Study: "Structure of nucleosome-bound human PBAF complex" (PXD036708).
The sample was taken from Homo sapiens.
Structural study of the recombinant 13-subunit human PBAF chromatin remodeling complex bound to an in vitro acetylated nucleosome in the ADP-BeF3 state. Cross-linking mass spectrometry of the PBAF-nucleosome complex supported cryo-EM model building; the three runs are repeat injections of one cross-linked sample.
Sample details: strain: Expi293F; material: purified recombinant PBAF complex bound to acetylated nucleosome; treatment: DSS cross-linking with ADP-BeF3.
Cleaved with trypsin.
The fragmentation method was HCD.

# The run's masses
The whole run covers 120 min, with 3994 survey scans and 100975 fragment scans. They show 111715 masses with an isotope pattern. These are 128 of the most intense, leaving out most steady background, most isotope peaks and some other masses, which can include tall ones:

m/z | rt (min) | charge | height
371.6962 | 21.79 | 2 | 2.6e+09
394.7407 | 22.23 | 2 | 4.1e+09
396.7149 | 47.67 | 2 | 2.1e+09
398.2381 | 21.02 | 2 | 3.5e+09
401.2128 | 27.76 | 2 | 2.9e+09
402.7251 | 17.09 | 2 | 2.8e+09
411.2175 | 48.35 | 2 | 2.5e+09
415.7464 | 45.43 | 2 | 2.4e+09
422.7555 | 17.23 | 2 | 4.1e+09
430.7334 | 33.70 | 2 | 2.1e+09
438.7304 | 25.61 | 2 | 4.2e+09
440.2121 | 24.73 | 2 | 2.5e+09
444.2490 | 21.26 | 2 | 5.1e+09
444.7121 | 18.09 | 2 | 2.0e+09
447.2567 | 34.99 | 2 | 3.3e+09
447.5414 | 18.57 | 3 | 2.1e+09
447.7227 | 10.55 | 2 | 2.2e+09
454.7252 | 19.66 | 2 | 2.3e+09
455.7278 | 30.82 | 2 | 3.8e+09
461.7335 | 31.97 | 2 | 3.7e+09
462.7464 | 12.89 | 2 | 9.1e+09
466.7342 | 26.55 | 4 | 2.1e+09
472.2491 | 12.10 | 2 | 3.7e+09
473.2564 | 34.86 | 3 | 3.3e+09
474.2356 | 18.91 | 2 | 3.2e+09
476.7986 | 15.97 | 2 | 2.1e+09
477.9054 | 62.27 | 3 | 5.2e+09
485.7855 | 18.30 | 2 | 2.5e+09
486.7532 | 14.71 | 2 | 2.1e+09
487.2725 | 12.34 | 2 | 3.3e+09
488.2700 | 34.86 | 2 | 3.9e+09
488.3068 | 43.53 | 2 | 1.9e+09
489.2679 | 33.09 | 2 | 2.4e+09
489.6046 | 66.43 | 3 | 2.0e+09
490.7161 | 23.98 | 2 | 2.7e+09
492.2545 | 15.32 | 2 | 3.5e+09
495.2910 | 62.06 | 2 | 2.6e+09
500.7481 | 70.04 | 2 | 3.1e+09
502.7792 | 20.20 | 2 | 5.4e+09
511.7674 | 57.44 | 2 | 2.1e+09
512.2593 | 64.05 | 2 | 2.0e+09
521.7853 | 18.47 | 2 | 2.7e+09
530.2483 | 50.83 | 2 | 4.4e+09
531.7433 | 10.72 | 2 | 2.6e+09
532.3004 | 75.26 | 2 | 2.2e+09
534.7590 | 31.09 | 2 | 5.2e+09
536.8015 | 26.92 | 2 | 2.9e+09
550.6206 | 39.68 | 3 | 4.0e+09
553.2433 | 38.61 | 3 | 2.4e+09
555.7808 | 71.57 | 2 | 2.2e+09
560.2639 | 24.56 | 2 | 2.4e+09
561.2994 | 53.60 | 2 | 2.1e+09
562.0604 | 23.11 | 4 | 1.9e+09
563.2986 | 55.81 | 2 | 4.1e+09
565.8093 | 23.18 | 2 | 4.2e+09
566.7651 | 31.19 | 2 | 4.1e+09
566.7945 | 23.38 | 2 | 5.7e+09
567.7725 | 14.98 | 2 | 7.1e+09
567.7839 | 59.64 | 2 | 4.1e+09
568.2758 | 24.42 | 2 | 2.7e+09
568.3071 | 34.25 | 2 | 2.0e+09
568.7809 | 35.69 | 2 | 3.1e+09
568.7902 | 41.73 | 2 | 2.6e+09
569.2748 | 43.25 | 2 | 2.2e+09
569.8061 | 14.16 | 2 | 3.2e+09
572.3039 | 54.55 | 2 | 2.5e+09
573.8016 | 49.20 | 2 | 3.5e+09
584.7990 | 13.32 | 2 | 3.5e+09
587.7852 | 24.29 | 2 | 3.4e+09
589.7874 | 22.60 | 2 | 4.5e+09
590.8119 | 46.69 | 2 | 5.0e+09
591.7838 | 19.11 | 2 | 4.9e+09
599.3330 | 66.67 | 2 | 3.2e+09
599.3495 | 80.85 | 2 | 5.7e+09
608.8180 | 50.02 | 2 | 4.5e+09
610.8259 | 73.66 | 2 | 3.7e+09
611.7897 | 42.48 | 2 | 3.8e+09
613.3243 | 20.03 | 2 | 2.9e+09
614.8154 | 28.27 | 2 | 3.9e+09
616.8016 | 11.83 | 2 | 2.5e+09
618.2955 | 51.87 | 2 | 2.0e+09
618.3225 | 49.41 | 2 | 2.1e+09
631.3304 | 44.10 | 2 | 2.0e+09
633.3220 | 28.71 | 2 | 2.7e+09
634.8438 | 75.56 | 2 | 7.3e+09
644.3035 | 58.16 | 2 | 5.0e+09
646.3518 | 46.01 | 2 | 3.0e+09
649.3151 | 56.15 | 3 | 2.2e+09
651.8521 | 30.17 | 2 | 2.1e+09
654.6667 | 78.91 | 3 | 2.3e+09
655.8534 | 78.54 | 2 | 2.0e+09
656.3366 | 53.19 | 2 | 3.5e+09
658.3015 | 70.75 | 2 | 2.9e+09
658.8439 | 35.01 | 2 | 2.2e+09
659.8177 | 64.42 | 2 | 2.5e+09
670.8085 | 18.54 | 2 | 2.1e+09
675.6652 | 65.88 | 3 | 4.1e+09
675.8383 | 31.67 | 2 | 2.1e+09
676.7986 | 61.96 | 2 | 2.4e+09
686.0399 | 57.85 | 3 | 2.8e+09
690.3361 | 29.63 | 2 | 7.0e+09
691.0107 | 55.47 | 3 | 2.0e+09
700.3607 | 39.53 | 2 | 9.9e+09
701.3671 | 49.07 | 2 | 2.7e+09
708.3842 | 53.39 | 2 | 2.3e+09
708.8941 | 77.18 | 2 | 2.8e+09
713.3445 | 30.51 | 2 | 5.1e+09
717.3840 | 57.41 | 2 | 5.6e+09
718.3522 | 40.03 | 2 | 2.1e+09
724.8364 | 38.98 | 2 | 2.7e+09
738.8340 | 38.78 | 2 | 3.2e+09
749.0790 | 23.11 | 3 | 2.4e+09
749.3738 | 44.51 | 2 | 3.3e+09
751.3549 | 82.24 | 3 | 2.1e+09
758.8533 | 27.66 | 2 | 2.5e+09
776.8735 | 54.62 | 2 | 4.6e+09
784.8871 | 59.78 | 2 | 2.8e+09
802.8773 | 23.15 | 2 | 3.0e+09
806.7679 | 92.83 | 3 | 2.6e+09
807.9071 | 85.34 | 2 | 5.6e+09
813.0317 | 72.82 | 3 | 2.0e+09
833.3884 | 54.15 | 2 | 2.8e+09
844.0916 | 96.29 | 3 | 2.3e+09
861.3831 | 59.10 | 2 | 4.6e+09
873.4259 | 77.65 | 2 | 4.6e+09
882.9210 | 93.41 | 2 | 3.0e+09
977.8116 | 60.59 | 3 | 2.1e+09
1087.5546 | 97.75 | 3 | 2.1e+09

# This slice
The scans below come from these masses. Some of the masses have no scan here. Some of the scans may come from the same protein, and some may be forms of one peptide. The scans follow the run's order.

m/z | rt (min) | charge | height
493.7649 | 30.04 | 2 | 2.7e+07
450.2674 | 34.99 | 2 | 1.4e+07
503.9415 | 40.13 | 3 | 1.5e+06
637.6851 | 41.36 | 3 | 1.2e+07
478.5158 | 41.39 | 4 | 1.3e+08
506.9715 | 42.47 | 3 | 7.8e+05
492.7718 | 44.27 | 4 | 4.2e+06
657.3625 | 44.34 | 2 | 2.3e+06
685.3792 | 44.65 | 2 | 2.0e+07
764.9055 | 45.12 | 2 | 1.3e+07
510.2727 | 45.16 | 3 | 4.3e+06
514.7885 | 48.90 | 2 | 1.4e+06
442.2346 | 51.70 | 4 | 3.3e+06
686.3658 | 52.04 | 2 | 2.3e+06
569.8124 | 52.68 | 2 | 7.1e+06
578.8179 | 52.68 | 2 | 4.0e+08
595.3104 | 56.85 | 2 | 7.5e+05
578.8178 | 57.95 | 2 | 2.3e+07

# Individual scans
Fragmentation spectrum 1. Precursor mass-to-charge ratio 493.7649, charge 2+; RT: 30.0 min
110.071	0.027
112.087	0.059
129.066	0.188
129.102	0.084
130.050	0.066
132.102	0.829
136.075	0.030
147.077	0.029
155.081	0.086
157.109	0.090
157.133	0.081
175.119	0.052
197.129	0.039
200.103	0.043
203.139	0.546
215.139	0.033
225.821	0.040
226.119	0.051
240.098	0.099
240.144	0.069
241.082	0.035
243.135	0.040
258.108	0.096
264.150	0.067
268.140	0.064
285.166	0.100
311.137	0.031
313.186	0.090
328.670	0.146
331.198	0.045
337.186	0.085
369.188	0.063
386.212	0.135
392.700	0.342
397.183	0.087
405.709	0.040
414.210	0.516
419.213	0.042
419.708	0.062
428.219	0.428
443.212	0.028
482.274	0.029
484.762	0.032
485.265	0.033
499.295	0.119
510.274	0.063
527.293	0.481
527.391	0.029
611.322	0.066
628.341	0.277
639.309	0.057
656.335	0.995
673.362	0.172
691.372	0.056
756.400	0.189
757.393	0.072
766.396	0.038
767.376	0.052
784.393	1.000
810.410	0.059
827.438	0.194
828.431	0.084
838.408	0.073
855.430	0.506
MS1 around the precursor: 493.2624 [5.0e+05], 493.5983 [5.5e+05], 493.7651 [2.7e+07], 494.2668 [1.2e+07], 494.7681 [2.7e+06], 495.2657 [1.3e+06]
Candidates, best first:
  RQELEQAL (99%)
Protein: SWI/SNF-related matrix-associated actin-dependent regulator of chromatin subfamily D member 1 (SMARCD1, Q96GM5)
Fragment assignments: y1 132.10 | y2 203.14 | y3 331.20 | b2 285.17 | b3 414.21 | b4 527.29 | b4++ 264.15 | b5 656.34 | b5++ 328.67 | b6 784.39 | b6++ 392.70 | b7 855.43 | b7++ 428.22 | y3-H2O 313.19 | y4-NH3 443.21 | b2-NH3 268.14 | b3-NH3 397.18 | b5-NH3 639.31 | b7-NH3 838.41 | b7-H2O++ 419.21 | b7-NH3++ 419.71 | a3 386.21 | a4 499.30 | a5 628.34 | a6 756.40 | a7 827.44 | parent-H2O++ 484.76 | int(QA) 200.10 | int(EL-CO) 215.14 | int(QE-H2O) 240.10 | int(EL) 243.14 | int(QE) 258.11 | immonium R-NH3 112.09 | parent-H2O++ 13C 485.27

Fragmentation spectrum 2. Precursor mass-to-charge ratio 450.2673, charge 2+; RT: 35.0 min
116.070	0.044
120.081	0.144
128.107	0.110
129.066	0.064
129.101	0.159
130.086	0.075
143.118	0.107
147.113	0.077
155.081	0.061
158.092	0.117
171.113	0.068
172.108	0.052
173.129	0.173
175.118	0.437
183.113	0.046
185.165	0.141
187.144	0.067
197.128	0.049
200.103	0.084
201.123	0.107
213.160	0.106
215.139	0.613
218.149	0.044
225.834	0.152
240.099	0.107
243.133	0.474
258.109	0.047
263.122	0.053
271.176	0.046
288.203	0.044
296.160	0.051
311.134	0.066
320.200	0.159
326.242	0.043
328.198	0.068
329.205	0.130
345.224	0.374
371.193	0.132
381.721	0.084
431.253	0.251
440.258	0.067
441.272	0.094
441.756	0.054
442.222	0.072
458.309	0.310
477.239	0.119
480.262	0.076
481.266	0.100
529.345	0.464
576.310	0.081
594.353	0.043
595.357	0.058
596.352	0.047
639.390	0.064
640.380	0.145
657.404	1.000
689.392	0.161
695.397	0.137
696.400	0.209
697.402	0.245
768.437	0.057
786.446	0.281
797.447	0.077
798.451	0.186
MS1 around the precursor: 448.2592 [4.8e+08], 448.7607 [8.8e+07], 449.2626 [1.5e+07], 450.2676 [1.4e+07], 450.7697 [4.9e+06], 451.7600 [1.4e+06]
Candidates, best first:
  LEQALGIR (99%)
Protein: SWI/SNF-related matrix-associated actin-dependent regulator of chromatin subfamily D member 1 (SMARCD1, Q96GM5)
Fragment assignments: y1 175.12 | y2 288.20 | y3 345.22 | y4 458.31 | y5 529.35 | y6 657.40 | y6++ 329.21 | y7 786.45 | b2 243.13 | b3 371.19 | y1-NH3 158.09 | y2-NH3 271.18 | y3-NH3 328.20 | y6-NH3 640.38 | y7-H2O 768.44 | a2 215.14 | parent-NH3++ 441.76 | int(LG-CO) 143.12 | int(LG) 171.11 | int(QA-CO) 172.11 | int(QA) 200.10 | int(EQ-H2O) 240.10 | int(EQ) 258.11

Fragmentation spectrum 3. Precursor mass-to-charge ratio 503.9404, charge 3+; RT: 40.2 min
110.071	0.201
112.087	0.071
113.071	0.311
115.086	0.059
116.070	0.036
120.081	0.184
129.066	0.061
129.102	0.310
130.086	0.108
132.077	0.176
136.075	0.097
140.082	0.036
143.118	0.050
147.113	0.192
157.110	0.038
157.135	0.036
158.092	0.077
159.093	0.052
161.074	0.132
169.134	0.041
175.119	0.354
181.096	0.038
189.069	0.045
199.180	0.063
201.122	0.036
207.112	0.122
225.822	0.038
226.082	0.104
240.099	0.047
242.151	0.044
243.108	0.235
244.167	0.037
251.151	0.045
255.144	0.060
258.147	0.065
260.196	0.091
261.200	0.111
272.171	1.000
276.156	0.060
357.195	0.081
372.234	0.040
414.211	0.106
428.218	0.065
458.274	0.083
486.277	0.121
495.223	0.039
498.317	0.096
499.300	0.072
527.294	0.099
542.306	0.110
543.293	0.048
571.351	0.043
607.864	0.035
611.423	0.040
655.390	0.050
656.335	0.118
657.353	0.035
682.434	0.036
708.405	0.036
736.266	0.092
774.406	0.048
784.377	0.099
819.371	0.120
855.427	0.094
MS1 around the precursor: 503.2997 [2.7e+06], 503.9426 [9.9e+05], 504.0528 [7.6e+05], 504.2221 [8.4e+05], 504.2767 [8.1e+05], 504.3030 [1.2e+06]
Candidates, best first:
  RQELEQALGIRNT[Dehydrated] (35%)
Protein: SWI/SNF-related matrix-associated actin-dependent regulator of chromatin subfamily D member 1 (SMARCD1, Q96GM5), if the peptide is right
Fragment assignments: y5 542.31 | y6 655.39 | b3 414.21 | b4 527.29 | b5 656.34 | b7 855.43 | b7++ 428.22 | y7-H2O 708.41 | b4-H2O++ 255.14 | a4 499.30 | immonium R-NH3 112.09

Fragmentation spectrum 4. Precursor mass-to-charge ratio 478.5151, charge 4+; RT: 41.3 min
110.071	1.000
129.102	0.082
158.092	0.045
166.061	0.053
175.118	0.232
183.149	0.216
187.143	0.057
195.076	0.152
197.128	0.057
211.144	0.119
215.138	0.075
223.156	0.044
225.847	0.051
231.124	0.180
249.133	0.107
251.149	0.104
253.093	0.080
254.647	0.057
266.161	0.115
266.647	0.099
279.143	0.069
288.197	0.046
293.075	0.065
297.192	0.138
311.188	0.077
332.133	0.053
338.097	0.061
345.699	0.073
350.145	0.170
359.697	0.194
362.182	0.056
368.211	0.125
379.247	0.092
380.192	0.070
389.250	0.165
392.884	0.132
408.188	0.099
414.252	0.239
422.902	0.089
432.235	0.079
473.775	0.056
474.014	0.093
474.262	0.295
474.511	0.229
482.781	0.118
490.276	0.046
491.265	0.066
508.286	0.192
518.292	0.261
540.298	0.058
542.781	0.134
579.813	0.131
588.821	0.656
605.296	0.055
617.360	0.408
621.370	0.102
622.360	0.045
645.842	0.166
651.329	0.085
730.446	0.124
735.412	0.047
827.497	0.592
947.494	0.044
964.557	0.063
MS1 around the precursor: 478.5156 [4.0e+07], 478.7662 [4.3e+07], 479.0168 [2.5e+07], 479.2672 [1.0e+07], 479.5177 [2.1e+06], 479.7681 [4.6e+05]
Candidates, best first:
  KHLEINPDHPIVETLR (99%)
Protein: Heat shock protein HSP 90-beta (HSP90AB1, P08238)
Fragment assignments: y1 175.12 | y3 389.25 | y4 518.29 | y5 617.36 | y6 730.45 | y7 827.50 | y7++ 414.25 | y8 964.56 | y8++ 482.78 | y9++ 540.30 | y10++ 588.82 | y10+++ 392.88 | y11++ 645.84 | b2 266.16 | b3 379.25 | b4 508.29 | b4++ 254.65 | b5 621.37 | b5++ 311.19 | b6 735.41 | b6++ 368.21 | b8 947.49 | b9++ 542.78 | b11+++ 432.24 | y1-NH3 158.09 | y8-H2O++ 473.78 | y10-H2O++ 579.81 | b2-NH3 249.13 | b4-H2O 490.28 | b4-NH3 491.27 | b6-NH3++ 359.70 | parent-H2O++++ 474.01 | parent-NH3++++ 474.26 | int(PI-CO) 183.15 | int(TL-CO) 187.14 | int(TL-H2O) 197.13 | int(PI) 211.14 | int(TL) 215.14 | int(HL-CO) 223.16 | int(HL) 251.15 | int(DH) 253.09 | int(PDH) 350.15 | int(HLE-H2O) 362.18 | int(HLE) 380.19 | immonium H 110.07 | parent-NH3++++ 13C 474.51

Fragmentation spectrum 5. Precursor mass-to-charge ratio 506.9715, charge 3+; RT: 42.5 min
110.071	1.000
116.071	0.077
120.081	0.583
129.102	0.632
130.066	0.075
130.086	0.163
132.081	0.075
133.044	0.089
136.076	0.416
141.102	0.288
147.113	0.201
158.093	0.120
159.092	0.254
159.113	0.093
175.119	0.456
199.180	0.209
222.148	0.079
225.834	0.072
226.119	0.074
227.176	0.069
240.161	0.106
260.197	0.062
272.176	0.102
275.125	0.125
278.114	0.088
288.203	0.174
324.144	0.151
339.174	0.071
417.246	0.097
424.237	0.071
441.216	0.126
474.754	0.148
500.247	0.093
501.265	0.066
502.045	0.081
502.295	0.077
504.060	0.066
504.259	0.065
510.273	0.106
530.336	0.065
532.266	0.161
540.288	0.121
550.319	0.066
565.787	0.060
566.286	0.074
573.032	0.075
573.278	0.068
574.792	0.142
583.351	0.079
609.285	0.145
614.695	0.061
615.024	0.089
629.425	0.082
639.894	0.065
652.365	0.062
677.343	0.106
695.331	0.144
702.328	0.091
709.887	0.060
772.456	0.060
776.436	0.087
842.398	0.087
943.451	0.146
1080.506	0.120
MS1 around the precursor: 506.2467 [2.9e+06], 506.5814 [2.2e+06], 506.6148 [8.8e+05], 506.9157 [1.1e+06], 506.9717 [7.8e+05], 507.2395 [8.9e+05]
Candidates, best first: no reliable match

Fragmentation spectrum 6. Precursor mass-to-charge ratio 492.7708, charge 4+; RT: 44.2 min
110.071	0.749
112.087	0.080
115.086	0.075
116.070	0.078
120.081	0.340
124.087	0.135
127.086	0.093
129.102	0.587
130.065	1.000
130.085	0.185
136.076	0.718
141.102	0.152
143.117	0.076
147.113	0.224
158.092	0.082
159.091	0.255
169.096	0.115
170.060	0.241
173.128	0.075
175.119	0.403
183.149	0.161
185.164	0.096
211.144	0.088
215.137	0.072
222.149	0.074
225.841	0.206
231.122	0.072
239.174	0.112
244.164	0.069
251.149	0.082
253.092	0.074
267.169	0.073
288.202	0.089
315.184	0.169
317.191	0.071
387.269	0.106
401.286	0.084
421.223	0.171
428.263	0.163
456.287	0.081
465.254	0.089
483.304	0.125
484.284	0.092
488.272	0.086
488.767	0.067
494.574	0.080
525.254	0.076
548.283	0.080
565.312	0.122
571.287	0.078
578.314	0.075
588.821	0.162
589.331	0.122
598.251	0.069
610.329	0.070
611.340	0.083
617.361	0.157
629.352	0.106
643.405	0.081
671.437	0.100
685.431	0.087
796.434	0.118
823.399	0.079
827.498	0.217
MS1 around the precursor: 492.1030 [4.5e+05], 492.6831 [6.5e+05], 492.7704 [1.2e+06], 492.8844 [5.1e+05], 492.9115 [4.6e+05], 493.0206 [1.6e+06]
Candidates, best first:
  KH[Carbamidomethyl]LEINPDHPIVETLR (25%)
  KHLE[Carbamidomethyl]INPDHPIVETLR (5%)
Protein: Heat shock protein HSP 90-beta (HSP90AB1, P08238), if the peptide is right
Fragment assignments for the first candidate: y1 175.12 | y2 288.20 | y5 617.36 | y7 827.50 | y10++ 588.82 | b4 565.31 | b9++ 571.29 | y1-NH3 158.09 | b4-NH3 548.28 | parent-H2O++++ 488.27 | immonium H 110.07 | immonium R-NH3 112.09

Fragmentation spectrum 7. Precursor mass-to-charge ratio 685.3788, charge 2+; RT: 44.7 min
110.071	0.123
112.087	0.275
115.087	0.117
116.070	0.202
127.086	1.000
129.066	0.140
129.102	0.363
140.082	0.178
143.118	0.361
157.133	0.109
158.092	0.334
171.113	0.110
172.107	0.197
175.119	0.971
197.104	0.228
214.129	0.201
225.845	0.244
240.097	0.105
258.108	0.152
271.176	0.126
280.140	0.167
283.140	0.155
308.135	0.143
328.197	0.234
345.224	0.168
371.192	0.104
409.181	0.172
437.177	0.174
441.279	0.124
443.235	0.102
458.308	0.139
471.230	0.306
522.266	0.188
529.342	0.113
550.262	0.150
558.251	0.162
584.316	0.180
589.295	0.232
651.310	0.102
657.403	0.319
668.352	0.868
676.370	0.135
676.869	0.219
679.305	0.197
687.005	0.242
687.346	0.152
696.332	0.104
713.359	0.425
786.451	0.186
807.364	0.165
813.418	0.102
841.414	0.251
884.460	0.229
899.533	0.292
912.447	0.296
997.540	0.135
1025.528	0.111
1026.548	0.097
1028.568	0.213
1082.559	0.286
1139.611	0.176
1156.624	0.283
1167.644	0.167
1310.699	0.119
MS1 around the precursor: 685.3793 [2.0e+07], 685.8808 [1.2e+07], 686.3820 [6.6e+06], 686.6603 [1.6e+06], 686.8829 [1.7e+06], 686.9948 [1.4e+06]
Compared with scan 2, this peptide measures about 470.22 Da heavier. Recurring here: that scan's y1, y3, y4, y5, y6 and y7. Moved by the same mass: that scan's b2 to 713.36 (b5 here), b3 to 841.41 (b6 here).
Candidates, best first:
  [Carbamidomethyl]-RQELEQALGIR (90%)
Protein: SWI/SNF-related matrix-associated actin-dependent regulator of chromatin subfamily D member 1 (SMARCD1, Q96GM5)
Fragment assignments: y1 175.12 | y3 345.22 | y4 458.31 | y5 529.34 | y6 657.40 | y7 786.45 | y8 899.53 | y9 1028.57 | y10 1156.62 | b1 214.13 | b3 471.23 | b4 584.32 | b5 713.36 | b6 841.41 | b7 912.45 | b8 1025.53 | b9 1082.56 | y1-NH3 158.09 | y2-NH3 271.18 | y3-NH3 328.20 | y4-NH3 441.28 | y10-NH3 1139.61 | b5-NH3 696.33 | a3 443.24 | a6 813.42 | a7 884.46 | a8 997.54 | parent-H2O++ 676.37 | parent-NH3++ 676.87 | int(LG-CO) 143.12 | int(LG) 171.11 | int(QE-H2O) 240.10 | int(QE) 258.11 | int(QEL) 371.19 | immonium R-NH3 112.09

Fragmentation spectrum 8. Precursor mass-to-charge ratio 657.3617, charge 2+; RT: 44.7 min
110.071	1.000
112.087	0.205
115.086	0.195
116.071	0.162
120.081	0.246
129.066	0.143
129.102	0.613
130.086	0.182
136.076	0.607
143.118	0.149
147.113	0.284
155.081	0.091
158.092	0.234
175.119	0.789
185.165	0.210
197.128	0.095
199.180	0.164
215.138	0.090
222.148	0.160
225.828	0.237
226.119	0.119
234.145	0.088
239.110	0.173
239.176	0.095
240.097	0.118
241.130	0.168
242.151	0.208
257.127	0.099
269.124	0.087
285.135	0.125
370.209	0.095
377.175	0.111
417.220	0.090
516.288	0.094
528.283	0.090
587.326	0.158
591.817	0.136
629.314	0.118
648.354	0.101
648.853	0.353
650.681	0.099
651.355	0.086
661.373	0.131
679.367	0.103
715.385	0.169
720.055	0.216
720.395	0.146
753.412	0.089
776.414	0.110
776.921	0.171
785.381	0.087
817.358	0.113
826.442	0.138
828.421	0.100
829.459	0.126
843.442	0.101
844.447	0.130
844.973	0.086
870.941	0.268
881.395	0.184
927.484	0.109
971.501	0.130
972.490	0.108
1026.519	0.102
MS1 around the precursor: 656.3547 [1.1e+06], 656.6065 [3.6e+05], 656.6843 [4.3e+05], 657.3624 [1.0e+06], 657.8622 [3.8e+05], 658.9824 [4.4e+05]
Relative to scan 7, this peptide measures about 56.03 Da lighter. Recurring here: scan 7's y1. Moved by the same mass: that scan's b4 to 528.28, b6 to 785.38, b9 to 1026.52.
Candidates, best first:
  RQ[Deamidated]ELEQALGIR (55%)
Protein: SWI/SNF-related matrix-associated actin-dependent regulator of chromatin subfamily D member 1 (SMARCD1, Q96GM5), if the peptide is right
Fragment assignments: y1 175.12 | b4 528.28 | b6 785.38 | b9 1026.52 | y1-NH3 158.09 | b2-NH3 269.12 | parent-H2O++ 648.35 | parent-NH3++ 648.85 | immonium R-NH3 112.09

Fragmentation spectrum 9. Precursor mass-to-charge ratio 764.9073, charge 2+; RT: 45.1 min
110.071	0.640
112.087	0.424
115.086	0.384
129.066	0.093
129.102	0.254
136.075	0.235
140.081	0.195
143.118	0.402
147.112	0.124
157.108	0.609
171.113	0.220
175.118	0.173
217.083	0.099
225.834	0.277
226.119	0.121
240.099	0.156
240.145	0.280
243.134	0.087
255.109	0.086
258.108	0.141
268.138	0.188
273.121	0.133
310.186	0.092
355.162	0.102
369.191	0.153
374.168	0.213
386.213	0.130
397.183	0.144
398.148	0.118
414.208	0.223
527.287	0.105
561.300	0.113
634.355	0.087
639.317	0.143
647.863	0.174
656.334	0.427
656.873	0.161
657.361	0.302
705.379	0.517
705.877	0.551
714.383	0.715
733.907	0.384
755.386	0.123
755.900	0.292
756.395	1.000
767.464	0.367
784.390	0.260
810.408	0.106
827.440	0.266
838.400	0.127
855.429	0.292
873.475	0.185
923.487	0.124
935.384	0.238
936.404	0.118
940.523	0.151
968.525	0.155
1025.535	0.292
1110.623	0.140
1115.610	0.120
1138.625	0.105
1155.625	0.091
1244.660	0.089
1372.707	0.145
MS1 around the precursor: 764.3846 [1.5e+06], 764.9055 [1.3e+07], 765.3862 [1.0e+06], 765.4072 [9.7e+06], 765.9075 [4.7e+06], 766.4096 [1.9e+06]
Relative to scan 1, this peptide measures about 542.28 Da heavier. The peaks in common include that scan's b3, b4, b5, b6 and b7. Shifted by that mass: that scan's y3 to 873.48 (y8 here).
Candidates, best first:
  RQELEQALGIRN[Deamidated]T (99%)
Protein: SWI/SNF-related matrix-associated actin-dependent regulator of chromatin subfamily D member 1 (SMARCD1, Q96GM5)
Fragment assignments: y5 561.30 | y8 873.48 | y10 1115.61 | y11 1244.66 | y12 1372.71 | b3 414.21 | b4 527.29 | b5 656.33 | b6 784.39 | b7 855.43 | b8 968.53 | b9 1025.54 | b10 1138.63 | b11++ 647.86 | b12++ 705.38 | y2-H2O 217.08 | y3-NH3 374.17 | y6-NH3 657.36 | b2-NH3 268.14 | b3-NH3 397.18 | b5-NH3 639.32 | b7-NH3 838.40 | a3 386.21 | a7 827.44 | a8 940.52 | a10 1110.62 | parent-H2O++ 755.90 | parent-NH3++ 756.40 | immonium R-NH3 112.09 | b12++ 13C 705.88

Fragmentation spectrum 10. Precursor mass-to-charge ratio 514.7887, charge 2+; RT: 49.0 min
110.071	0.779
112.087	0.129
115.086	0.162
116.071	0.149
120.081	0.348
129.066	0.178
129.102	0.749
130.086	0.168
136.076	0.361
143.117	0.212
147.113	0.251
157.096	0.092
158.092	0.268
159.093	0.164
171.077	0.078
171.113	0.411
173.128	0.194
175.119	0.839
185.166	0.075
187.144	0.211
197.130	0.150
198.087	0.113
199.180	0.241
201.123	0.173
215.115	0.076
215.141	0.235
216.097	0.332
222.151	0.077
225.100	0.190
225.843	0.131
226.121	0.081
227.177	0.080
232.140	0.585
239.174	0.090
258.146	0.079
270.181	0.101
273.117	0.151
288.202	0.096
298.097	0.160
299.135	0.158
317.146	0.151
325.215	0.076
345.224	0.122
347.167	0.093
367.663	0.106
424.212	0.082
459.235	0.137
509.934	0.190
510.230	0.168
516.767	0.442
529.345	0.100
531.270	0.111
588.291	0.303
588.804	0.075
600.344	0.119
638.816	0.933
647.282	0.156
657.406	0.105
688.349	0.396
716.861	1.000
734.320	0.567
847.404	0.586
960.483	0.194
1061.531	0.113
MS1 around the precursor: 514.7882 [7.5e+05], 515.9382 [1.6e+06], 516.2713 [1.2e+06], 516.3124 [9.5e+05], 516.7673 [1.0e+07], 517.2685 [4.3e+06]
Compared with scan 2, the neutral mass is about 129.04 Da heavier. The peaks in common include that scan's y1, y2, y3, y5 and y6.
Candidates, best first:
  ELEQALGIR (75%)
Protein: SWI/SNF-related matrix-associated actin-dependent regulator of chromatin subfamily D member 1 (SMARCD1, Q96GM5), if the peptide is right
Fragment assignments: y1 175.12 | y2 288.20 | y3 345.22 | y5 529.35 | y6 657.41 | y1-NH3 158.09 | a2 215.14 | immonium R-NH3 112.09

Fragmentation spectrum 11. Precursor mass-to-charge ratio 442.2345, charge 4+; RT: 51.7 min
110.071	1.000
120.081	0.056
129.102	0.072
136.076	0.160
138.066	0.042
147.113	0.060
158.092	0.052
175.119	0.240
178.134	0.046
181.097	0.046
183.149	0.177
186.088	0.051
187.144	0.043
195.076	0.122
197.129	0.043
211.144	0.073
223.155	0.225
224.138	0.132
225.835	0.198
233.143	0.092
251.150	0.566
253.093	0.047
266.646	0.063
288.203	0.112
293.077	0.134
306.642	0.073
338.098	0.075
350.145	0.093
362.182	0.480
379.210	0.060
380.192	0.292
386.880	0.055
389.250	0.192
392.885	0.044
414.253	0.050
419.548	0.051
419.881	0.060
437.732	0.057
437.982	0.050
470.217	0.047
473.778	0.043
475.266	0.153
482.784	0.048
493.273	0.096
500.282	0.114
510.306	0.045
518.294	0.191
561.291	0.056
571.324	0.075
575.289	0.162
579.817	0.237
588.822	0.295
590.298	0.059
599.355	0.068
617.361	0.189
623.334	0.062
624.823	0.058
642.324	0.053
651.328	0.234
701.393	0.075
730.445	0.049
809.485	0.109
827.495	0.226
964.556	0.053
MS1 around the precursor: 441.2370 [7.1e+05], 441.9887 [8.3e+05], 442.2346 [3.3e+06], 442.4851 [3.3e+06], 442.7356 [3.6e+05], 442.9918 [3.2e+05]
Compared with scan 4, the neutral mass is about 145.12 Da lighter. Recurring here: that scan's y5, y6, y7, y7++, y8, y8++, y10++ and y10+++. Moved by the same mass, divided by the ion's charge: scan 4's b6 to 590.30 (b5 here), b9++ to 470.22 (b8++ here).
Candidates, best first:
  HLEIN[Ammonia-loss]PDHPIVETLR (90%)
Protein: Heat shock protein HSP 90-beta (HSP90AB1, P08238)
Fragment assignments: y1 175.12 | y2 288.20 | y3 389.25 | y4 518.29 | y5 617.36 | y6 730.45 | y7 827.50 | y7++ 414.25 | y8 964.56 | y8++ 482.78 | y10++ 588.82 | y10+++ 392.89 | b2 251.15 | b3 380.19 | b4 493.27 | b5 590.30 | b8++ 470.22 | b10++ 575.29 | b11++ 624.82 | y1-NH3 158.09 | y4-H2O 500.28 | y5-H2O 599.36 | y7-H2O 809.49 | y8-H2O++ 473.78 | y10-H2O++ 579.82 | b2-H2O 233.14 | b3-H2O 362.18 | b4-H2O 475.27 | a2 223.16 | parent-H2O++++ 437.73 | parent-NH3++++ 437.98 | int(PI-CO) 183.15 | int(N[Ammonia-loss]P) 195.08 | int(PI) 211.14 | int(DH) 253.09 | int(PDH) 350.15 | immonium H 110.07

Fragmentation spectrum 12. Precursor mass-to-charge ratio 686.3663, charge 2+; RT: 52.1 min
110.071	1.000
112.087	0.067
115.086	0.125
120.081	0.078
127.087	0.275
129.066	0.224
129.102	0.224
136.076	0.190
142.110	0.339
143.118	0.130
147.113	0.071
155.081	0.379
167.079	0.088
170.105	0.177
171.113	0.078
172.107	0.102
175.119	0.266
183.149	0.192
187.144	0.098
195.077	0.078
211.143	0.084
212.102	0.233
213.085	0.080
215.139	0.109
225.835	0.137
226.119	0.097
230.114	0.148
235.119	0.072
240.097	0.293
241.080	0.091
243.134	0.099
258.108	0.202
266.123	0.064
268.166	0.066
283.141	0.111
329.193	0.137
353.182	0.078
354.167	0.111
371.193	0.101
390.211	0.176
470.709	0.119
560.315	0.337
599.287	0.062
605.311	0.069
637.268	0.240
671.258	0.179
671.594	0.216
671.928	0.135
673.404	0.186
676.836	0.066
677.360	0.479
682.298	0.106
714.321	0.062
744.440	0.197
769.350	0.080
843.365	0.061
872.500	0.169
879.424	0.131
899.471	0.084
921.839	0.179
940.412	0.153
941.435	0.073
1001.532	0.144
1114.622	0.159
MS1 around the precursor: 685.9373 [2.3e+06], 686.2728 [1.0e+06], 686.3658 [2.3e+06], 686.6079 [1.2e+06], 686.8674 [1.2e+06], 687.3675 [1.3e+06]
Candidates, best first:
  QELEQALGIRNT (99%)
Protein: SWI/SNF-related matrix-associated actin-dependent regulator of chromatin subfamily D member 1 (SMARCD1, Q96GM5)
Fragment assignments: y3 390.21 | y5 560.32 | y6 673.40 | y7 744.44 | y8 872.50 | y9 1001.53 | y10 1114.62 | b2 258.11 | b3 371.19 | b2-H2O 240.10 | b2-NH3 241.08 | b3-H2O 353.18 | b3-NH3 354.17 | b6-NH3 682.30 | a2 230.11 | parent-H2O++ 677.36 | immonium R-NH3 112.09

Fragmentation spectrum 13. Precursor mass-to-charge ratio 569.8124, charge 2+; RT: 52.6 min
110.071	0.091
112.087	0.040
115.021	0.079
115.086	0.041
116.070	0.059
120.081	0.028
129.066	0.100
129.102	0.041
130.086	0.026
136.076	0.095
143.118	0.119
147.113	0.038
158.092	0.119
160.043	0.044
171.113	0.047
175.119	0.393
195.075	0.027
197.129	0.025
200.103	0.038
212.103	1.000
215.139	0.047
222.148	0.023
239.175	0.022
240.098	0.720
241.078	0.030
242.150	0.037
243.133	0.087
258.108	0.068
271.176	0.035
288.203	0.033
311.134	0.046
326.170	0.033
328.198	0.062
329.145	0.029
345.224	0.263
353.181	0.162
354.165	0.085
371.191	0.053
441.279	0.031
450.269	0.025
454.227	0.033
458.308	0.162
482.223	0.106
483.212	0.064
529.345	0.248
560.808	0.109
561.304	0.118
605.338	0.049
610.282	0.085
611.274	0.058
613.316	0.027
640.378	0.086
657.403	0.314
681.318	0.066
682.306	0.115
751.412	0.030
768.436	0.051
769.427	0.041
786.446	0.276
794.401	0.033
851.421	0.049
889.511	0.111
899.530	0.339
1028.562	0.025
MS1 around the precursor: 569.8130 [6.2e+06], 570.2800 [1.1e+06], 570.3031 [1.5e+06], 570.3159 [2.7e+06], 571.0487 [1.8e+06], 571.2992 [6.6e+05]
Relative to scan 7, the neutral mass is about 231.13 Da lighter. Recurring here: that scan's y1, y3, y4, y5, y6, y7 and y8. Moved by the same mass: that scan's b3 to 240.10 (b2 here), b4 to 353.18 (b3 here), b5 to 482.22 (b4 here), b6 to 610.28 (b5 here), b7 to 681.32 (b6 here).
Candidates, best first:
  QE[Dehydrated]LEQALGIR (80%)
  QELE[Dehydrated]QALGIR (5%)
Protein: SWI/SNF-related matrix-associated actin-dependent regulator of chromatin subfamily D member 1 (SMARCD1, Q96GM5)
Fragment assignments for the first candidate: y1 175.12 | y2 288.20 | y3 345.22 | y4 458.31 | y5 529.35 | y6 657.40 | y7 786.45 | y8 899.53 | y8++ 450.27 | b2 240.10 | b3 353.18 | b4 482.22 | b5 610.28 | b6 681.32 | b7 794.40 | b8 851.42 | y1-NH3 158.09 | y2-NH3 271.18 | y3-NH3 328.20 | y4-NH3 441.28 | y6-NH3 640.38 | y7-H2O 768.44 | a2 212.10 | a4 454.23 | parent-H2O++ 560.81 | parent-NH3++ 561.30 | int(LG-CO) 143.12 | int(LG) 171.11 | int(QA) 200.10 | int(LE-CO) 215.14 | int(ALG) 242.15 | int(LE) 243.13 | int(EQ) 258.11 | int(EQA-H2O) 311.13 | int(EQA) 329.15 | int(E[Dehydrated]LE) 354.17 | int(LEQ) 371.19 | immonium R-NH3 112.09

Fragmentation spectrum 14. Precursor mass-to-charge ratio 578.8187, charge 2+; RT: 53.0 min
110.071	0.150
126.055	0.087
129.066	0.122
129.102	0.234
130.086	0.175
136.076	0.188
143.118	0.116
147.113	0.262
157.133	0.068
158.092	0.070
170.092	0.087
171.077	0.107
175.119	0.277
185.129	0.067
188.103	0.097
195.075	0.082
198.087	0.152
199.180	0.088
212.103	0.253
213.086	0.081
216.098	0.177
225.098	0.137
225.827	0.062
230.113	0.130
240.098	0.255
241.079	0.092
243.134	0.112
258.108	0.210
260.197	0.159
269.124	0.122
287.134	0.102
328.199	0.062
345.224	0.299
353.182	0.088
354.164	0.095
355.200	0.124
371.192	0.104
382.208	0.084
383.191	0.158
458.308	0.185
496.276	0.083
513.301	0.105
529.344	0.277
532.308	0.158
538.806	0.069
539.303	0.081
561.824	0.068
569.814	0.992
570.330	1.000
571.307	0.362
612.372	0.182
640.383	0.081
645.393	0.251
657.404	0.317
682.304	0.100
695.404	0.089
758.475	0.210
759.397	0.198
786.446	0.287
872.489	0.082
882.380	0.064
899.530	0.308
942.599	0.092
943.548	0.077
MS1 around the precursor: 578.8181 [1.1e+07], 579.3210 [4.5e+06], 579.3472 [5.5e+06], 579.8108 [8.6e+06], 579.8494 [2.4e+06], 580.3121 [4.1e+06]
Against scan 7, this peptide measures about 213.12 Da lighter. The peaks in common include scan 7's y1, y3, y4, y5, y6, y7 and y8. Moved by the same mass: scan 7's b3 to 258.11 (b2 here), b4 to 371.19 (b3 here).
Candidates, best first:
  QELEQALGIR (99%)
Protein: SWI/SNF-related matrix-associated actin-dependent regulator of chromatin subfamily D member 1 (SMARCD1, Q96GM5)
Fragment assignments: y1 175.12 | y3 345.22 | y4 458.31 | y5 529.34 | y6 657.40 | y7 786.45 | y8 899.53 | b2 258.11 | b3 371.19 | y1-NH3 158.09 | y3-NH3 328.20 | y6-NH3 640.38 | b2-H2O 240.10 | b2-NH3 241.08 | b3-H2O 353.18 | b3-NH3 354.16 | b6-NH3 682.30 | a2 230.11 | parent-H2O++ 569.81
Likely interfering peptide: QSALLINGTLK, charge 2, m/z 579.35; its peaks: y1 147.11 | b2 216.10 | y2 260.20 | b3 287.13 | b5 513.30 | y5 532.31 | y6 645.39 | y7 758.48 | y9 942.60

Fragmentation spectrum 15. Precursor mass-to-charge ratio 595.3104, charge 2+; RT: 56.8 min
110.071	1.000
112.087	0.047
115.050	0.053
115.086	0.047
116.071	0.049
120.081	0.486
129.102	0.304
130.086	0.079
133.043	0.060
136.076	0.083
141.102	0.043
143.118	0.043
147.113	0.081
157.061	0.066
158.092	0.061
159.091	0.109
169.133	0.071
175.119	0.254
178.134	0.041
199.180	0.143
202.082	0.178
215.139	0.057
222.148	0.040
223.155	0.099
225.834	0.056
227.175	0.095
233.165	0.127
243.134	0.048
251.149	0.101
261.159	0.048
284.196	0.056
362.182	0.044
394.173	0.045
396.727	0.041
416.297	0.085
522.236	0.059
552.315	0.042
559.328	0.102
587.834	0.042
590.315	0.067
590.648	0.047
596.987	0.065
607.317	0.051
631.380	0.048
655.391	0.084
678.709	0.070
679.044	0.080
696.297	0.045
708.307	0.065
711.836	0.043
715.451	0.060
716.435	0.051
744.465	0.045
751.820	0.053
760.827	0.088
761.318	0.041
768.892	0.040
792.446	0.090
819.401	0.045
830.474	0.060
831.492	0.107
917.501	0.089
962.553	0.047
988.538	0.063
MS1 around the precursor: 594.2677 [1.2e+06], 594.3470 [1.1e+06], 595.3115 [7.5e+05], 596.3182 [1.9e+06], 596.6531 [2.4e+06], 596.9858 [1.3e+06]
Candidates, best first:
  SNASDALDKIR (90%)
Protein: Heat shock protein HSP 90-beta (HSP90AB1, P08238) (or a close relative)
Fragment assignments: y1 175.12 | y3 416.30 | y6 715.45 | y7 830.47 | y8 917.50 | y9 988.54 | b2 202.08 | y1-NH3 158.09 | immonium R-NH3 112.09

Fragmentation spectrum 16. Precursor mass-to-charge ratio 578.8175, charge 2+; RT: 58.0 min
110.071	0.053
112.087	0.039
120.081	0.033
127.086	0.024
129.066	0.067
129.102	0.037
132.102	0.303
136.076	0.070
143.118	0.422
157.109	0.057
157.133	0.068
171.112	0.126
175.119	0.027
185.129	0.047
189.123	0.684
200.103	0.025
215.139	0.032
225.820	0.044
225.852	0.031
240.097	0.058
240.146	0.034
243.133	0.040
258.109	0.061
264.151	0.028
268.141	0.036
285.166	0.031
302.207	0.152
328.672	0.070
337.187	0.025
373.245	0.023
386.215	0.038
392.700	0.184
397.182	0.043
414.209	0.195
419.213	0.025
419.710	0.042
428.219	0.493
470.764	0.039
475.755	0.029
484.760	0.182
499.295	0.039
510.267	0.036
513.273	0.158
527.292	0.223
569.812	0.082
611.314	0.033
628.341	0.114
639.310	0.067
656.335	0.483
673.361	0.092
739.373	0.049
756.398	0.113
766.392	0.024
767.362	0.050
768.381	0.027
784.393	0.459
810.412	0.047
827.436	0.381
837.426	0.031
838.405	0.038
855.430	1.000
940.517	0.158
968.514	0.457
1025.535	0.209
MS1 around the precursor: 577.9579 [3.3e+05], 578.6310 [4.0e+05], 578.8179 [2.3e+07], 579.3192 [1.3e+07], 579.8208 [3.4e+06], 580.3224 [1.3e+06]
Compared with scan 1, this peptide measures about 170.11 Da heavier. The peaks in common include that scan's b4, b5, b5++, b6, b6++, b7, b7++ and y1. Shifted by that mass: scan 1's y2 to 373.25 (y4 here).
Candidates, best first:
  RQELEQALGI (99%)
Protein: SWI/SNF-related matrix-associated actin-dependent regulator of chromatin subfamily D member 1 (SMARCD1, Q96GM5)
Fragment assignments: y1 132.10 | y2 189.12 | y3 302.21 | y4 373.25 | b2 285.17 | b3 414.21 | b4 527.29 | b5 656.34 | b5++ 328.67 | b6 784.39 | b6++ 392.70 | b7 855.43 | b7++ 428.22 | b8 968.51 | b8++ 484.76 | b9 1025.54 | b9++ 513.27 | y2-H2O 171.11 | b2-NH3 268.14 | b3-NH3 397.18 | b4-NH3 510.27 | b5-NH3 639.31 | b6-NH3 767.36 | b7-H2O 837.43 | b7-NH3 838.41 | b7-H2O++ 419.21 | b7-NH3++ 419.71 | b8-H2O++ 475.76 | a3 386.22 | a4 499.30 | a5 628.34 | a6 756.40 | a7 827.44 | a8 940.52 | parent-H2O++ 569.81 | int(AL-CO) 157.13 | int(AL) 185.13 | int(QA) 200.10 | int(EL-CO) 215.14 | int(QE-H2O) 240.10 | int(EL) 243.13 | int(QE) 258.11 | immonium R-NH3 112.09

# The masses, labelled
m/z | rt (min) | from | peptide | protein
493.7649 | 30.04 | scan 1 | RQELEQAL | SMARCD1
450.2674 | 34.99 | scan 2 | LEQALGIR | SMARCD1
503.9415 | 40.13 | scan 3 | RQELEQALGIRNT[Dehydrated] (only a guess) | SMARCD1, if the peptide is right
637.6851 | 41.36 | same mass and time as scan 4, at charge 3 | KHLEINPDHPIVETLR | HSP90AB1
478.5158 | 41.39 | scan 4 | KHLEINPDHPIVETLR | HSP90AB1
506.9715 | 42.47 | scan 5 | unassigned | -
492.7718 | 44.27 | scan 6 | KH[Carbamidomethyl]LEINPDHPIVETLR (only a guess) | HSP90AB1, if the peptide is right
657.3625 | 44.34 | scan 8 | RQ[Deamidated]ELEQALGIR (uncertain) | SMARCD1, if the peptide is right
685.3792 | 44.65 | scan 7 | [Carbamidomethyl]-RQELEQALGIR | SMARCD1
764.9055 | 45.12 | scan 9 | RQELEQALGIRN[Deamidated]T | SMARCD1
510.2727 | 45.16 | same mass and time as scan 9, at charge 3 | RQELEQALGIRN[Deamidated]T | SMARCD1
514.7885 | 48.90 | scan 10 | ELEQALGIR (uncertain) | SMARCD1, if the peptide is right
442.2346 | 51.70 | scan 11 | HLEIN[Ammonia-loss]PDHPIVETLR | HSP90AB1
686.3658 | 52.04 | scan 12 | QELEQALGIRNT | SMARCD1
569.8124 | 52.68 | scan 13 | QE[Dehydrated]LEQALGIR (site uncertain) | SMARCD1
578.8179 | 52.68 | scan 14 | QELEQALGIR | SMARCD1
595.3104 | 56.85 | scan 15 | SNASDALDKIR | HSP90AB1 (or a close relative)
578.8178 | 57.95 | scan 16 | RQELEQALGI | SMARCD1

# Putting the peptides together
- Scans 1, 2, 7, 9, 12, 13, 14 and 16: 7 peptides of SWI/SNF-related matrix-associated actin-dependent regulator of chromatin subfamily D member 1 (SMARCD1, Q96GM5). These scans cover residues 503-515 of its 515 residues. Scans 3, 8 and 10 may belong here too.
- Scans 4, 11 and 15: 3 peptides of Heat shock protein HSP 90-beta (HSP90AB1, P08238). These scans cover residues 45-55 and 624-639 of its 724 residues. 1 of the peptides could also come from a close relative. Scan 6 may belong here too.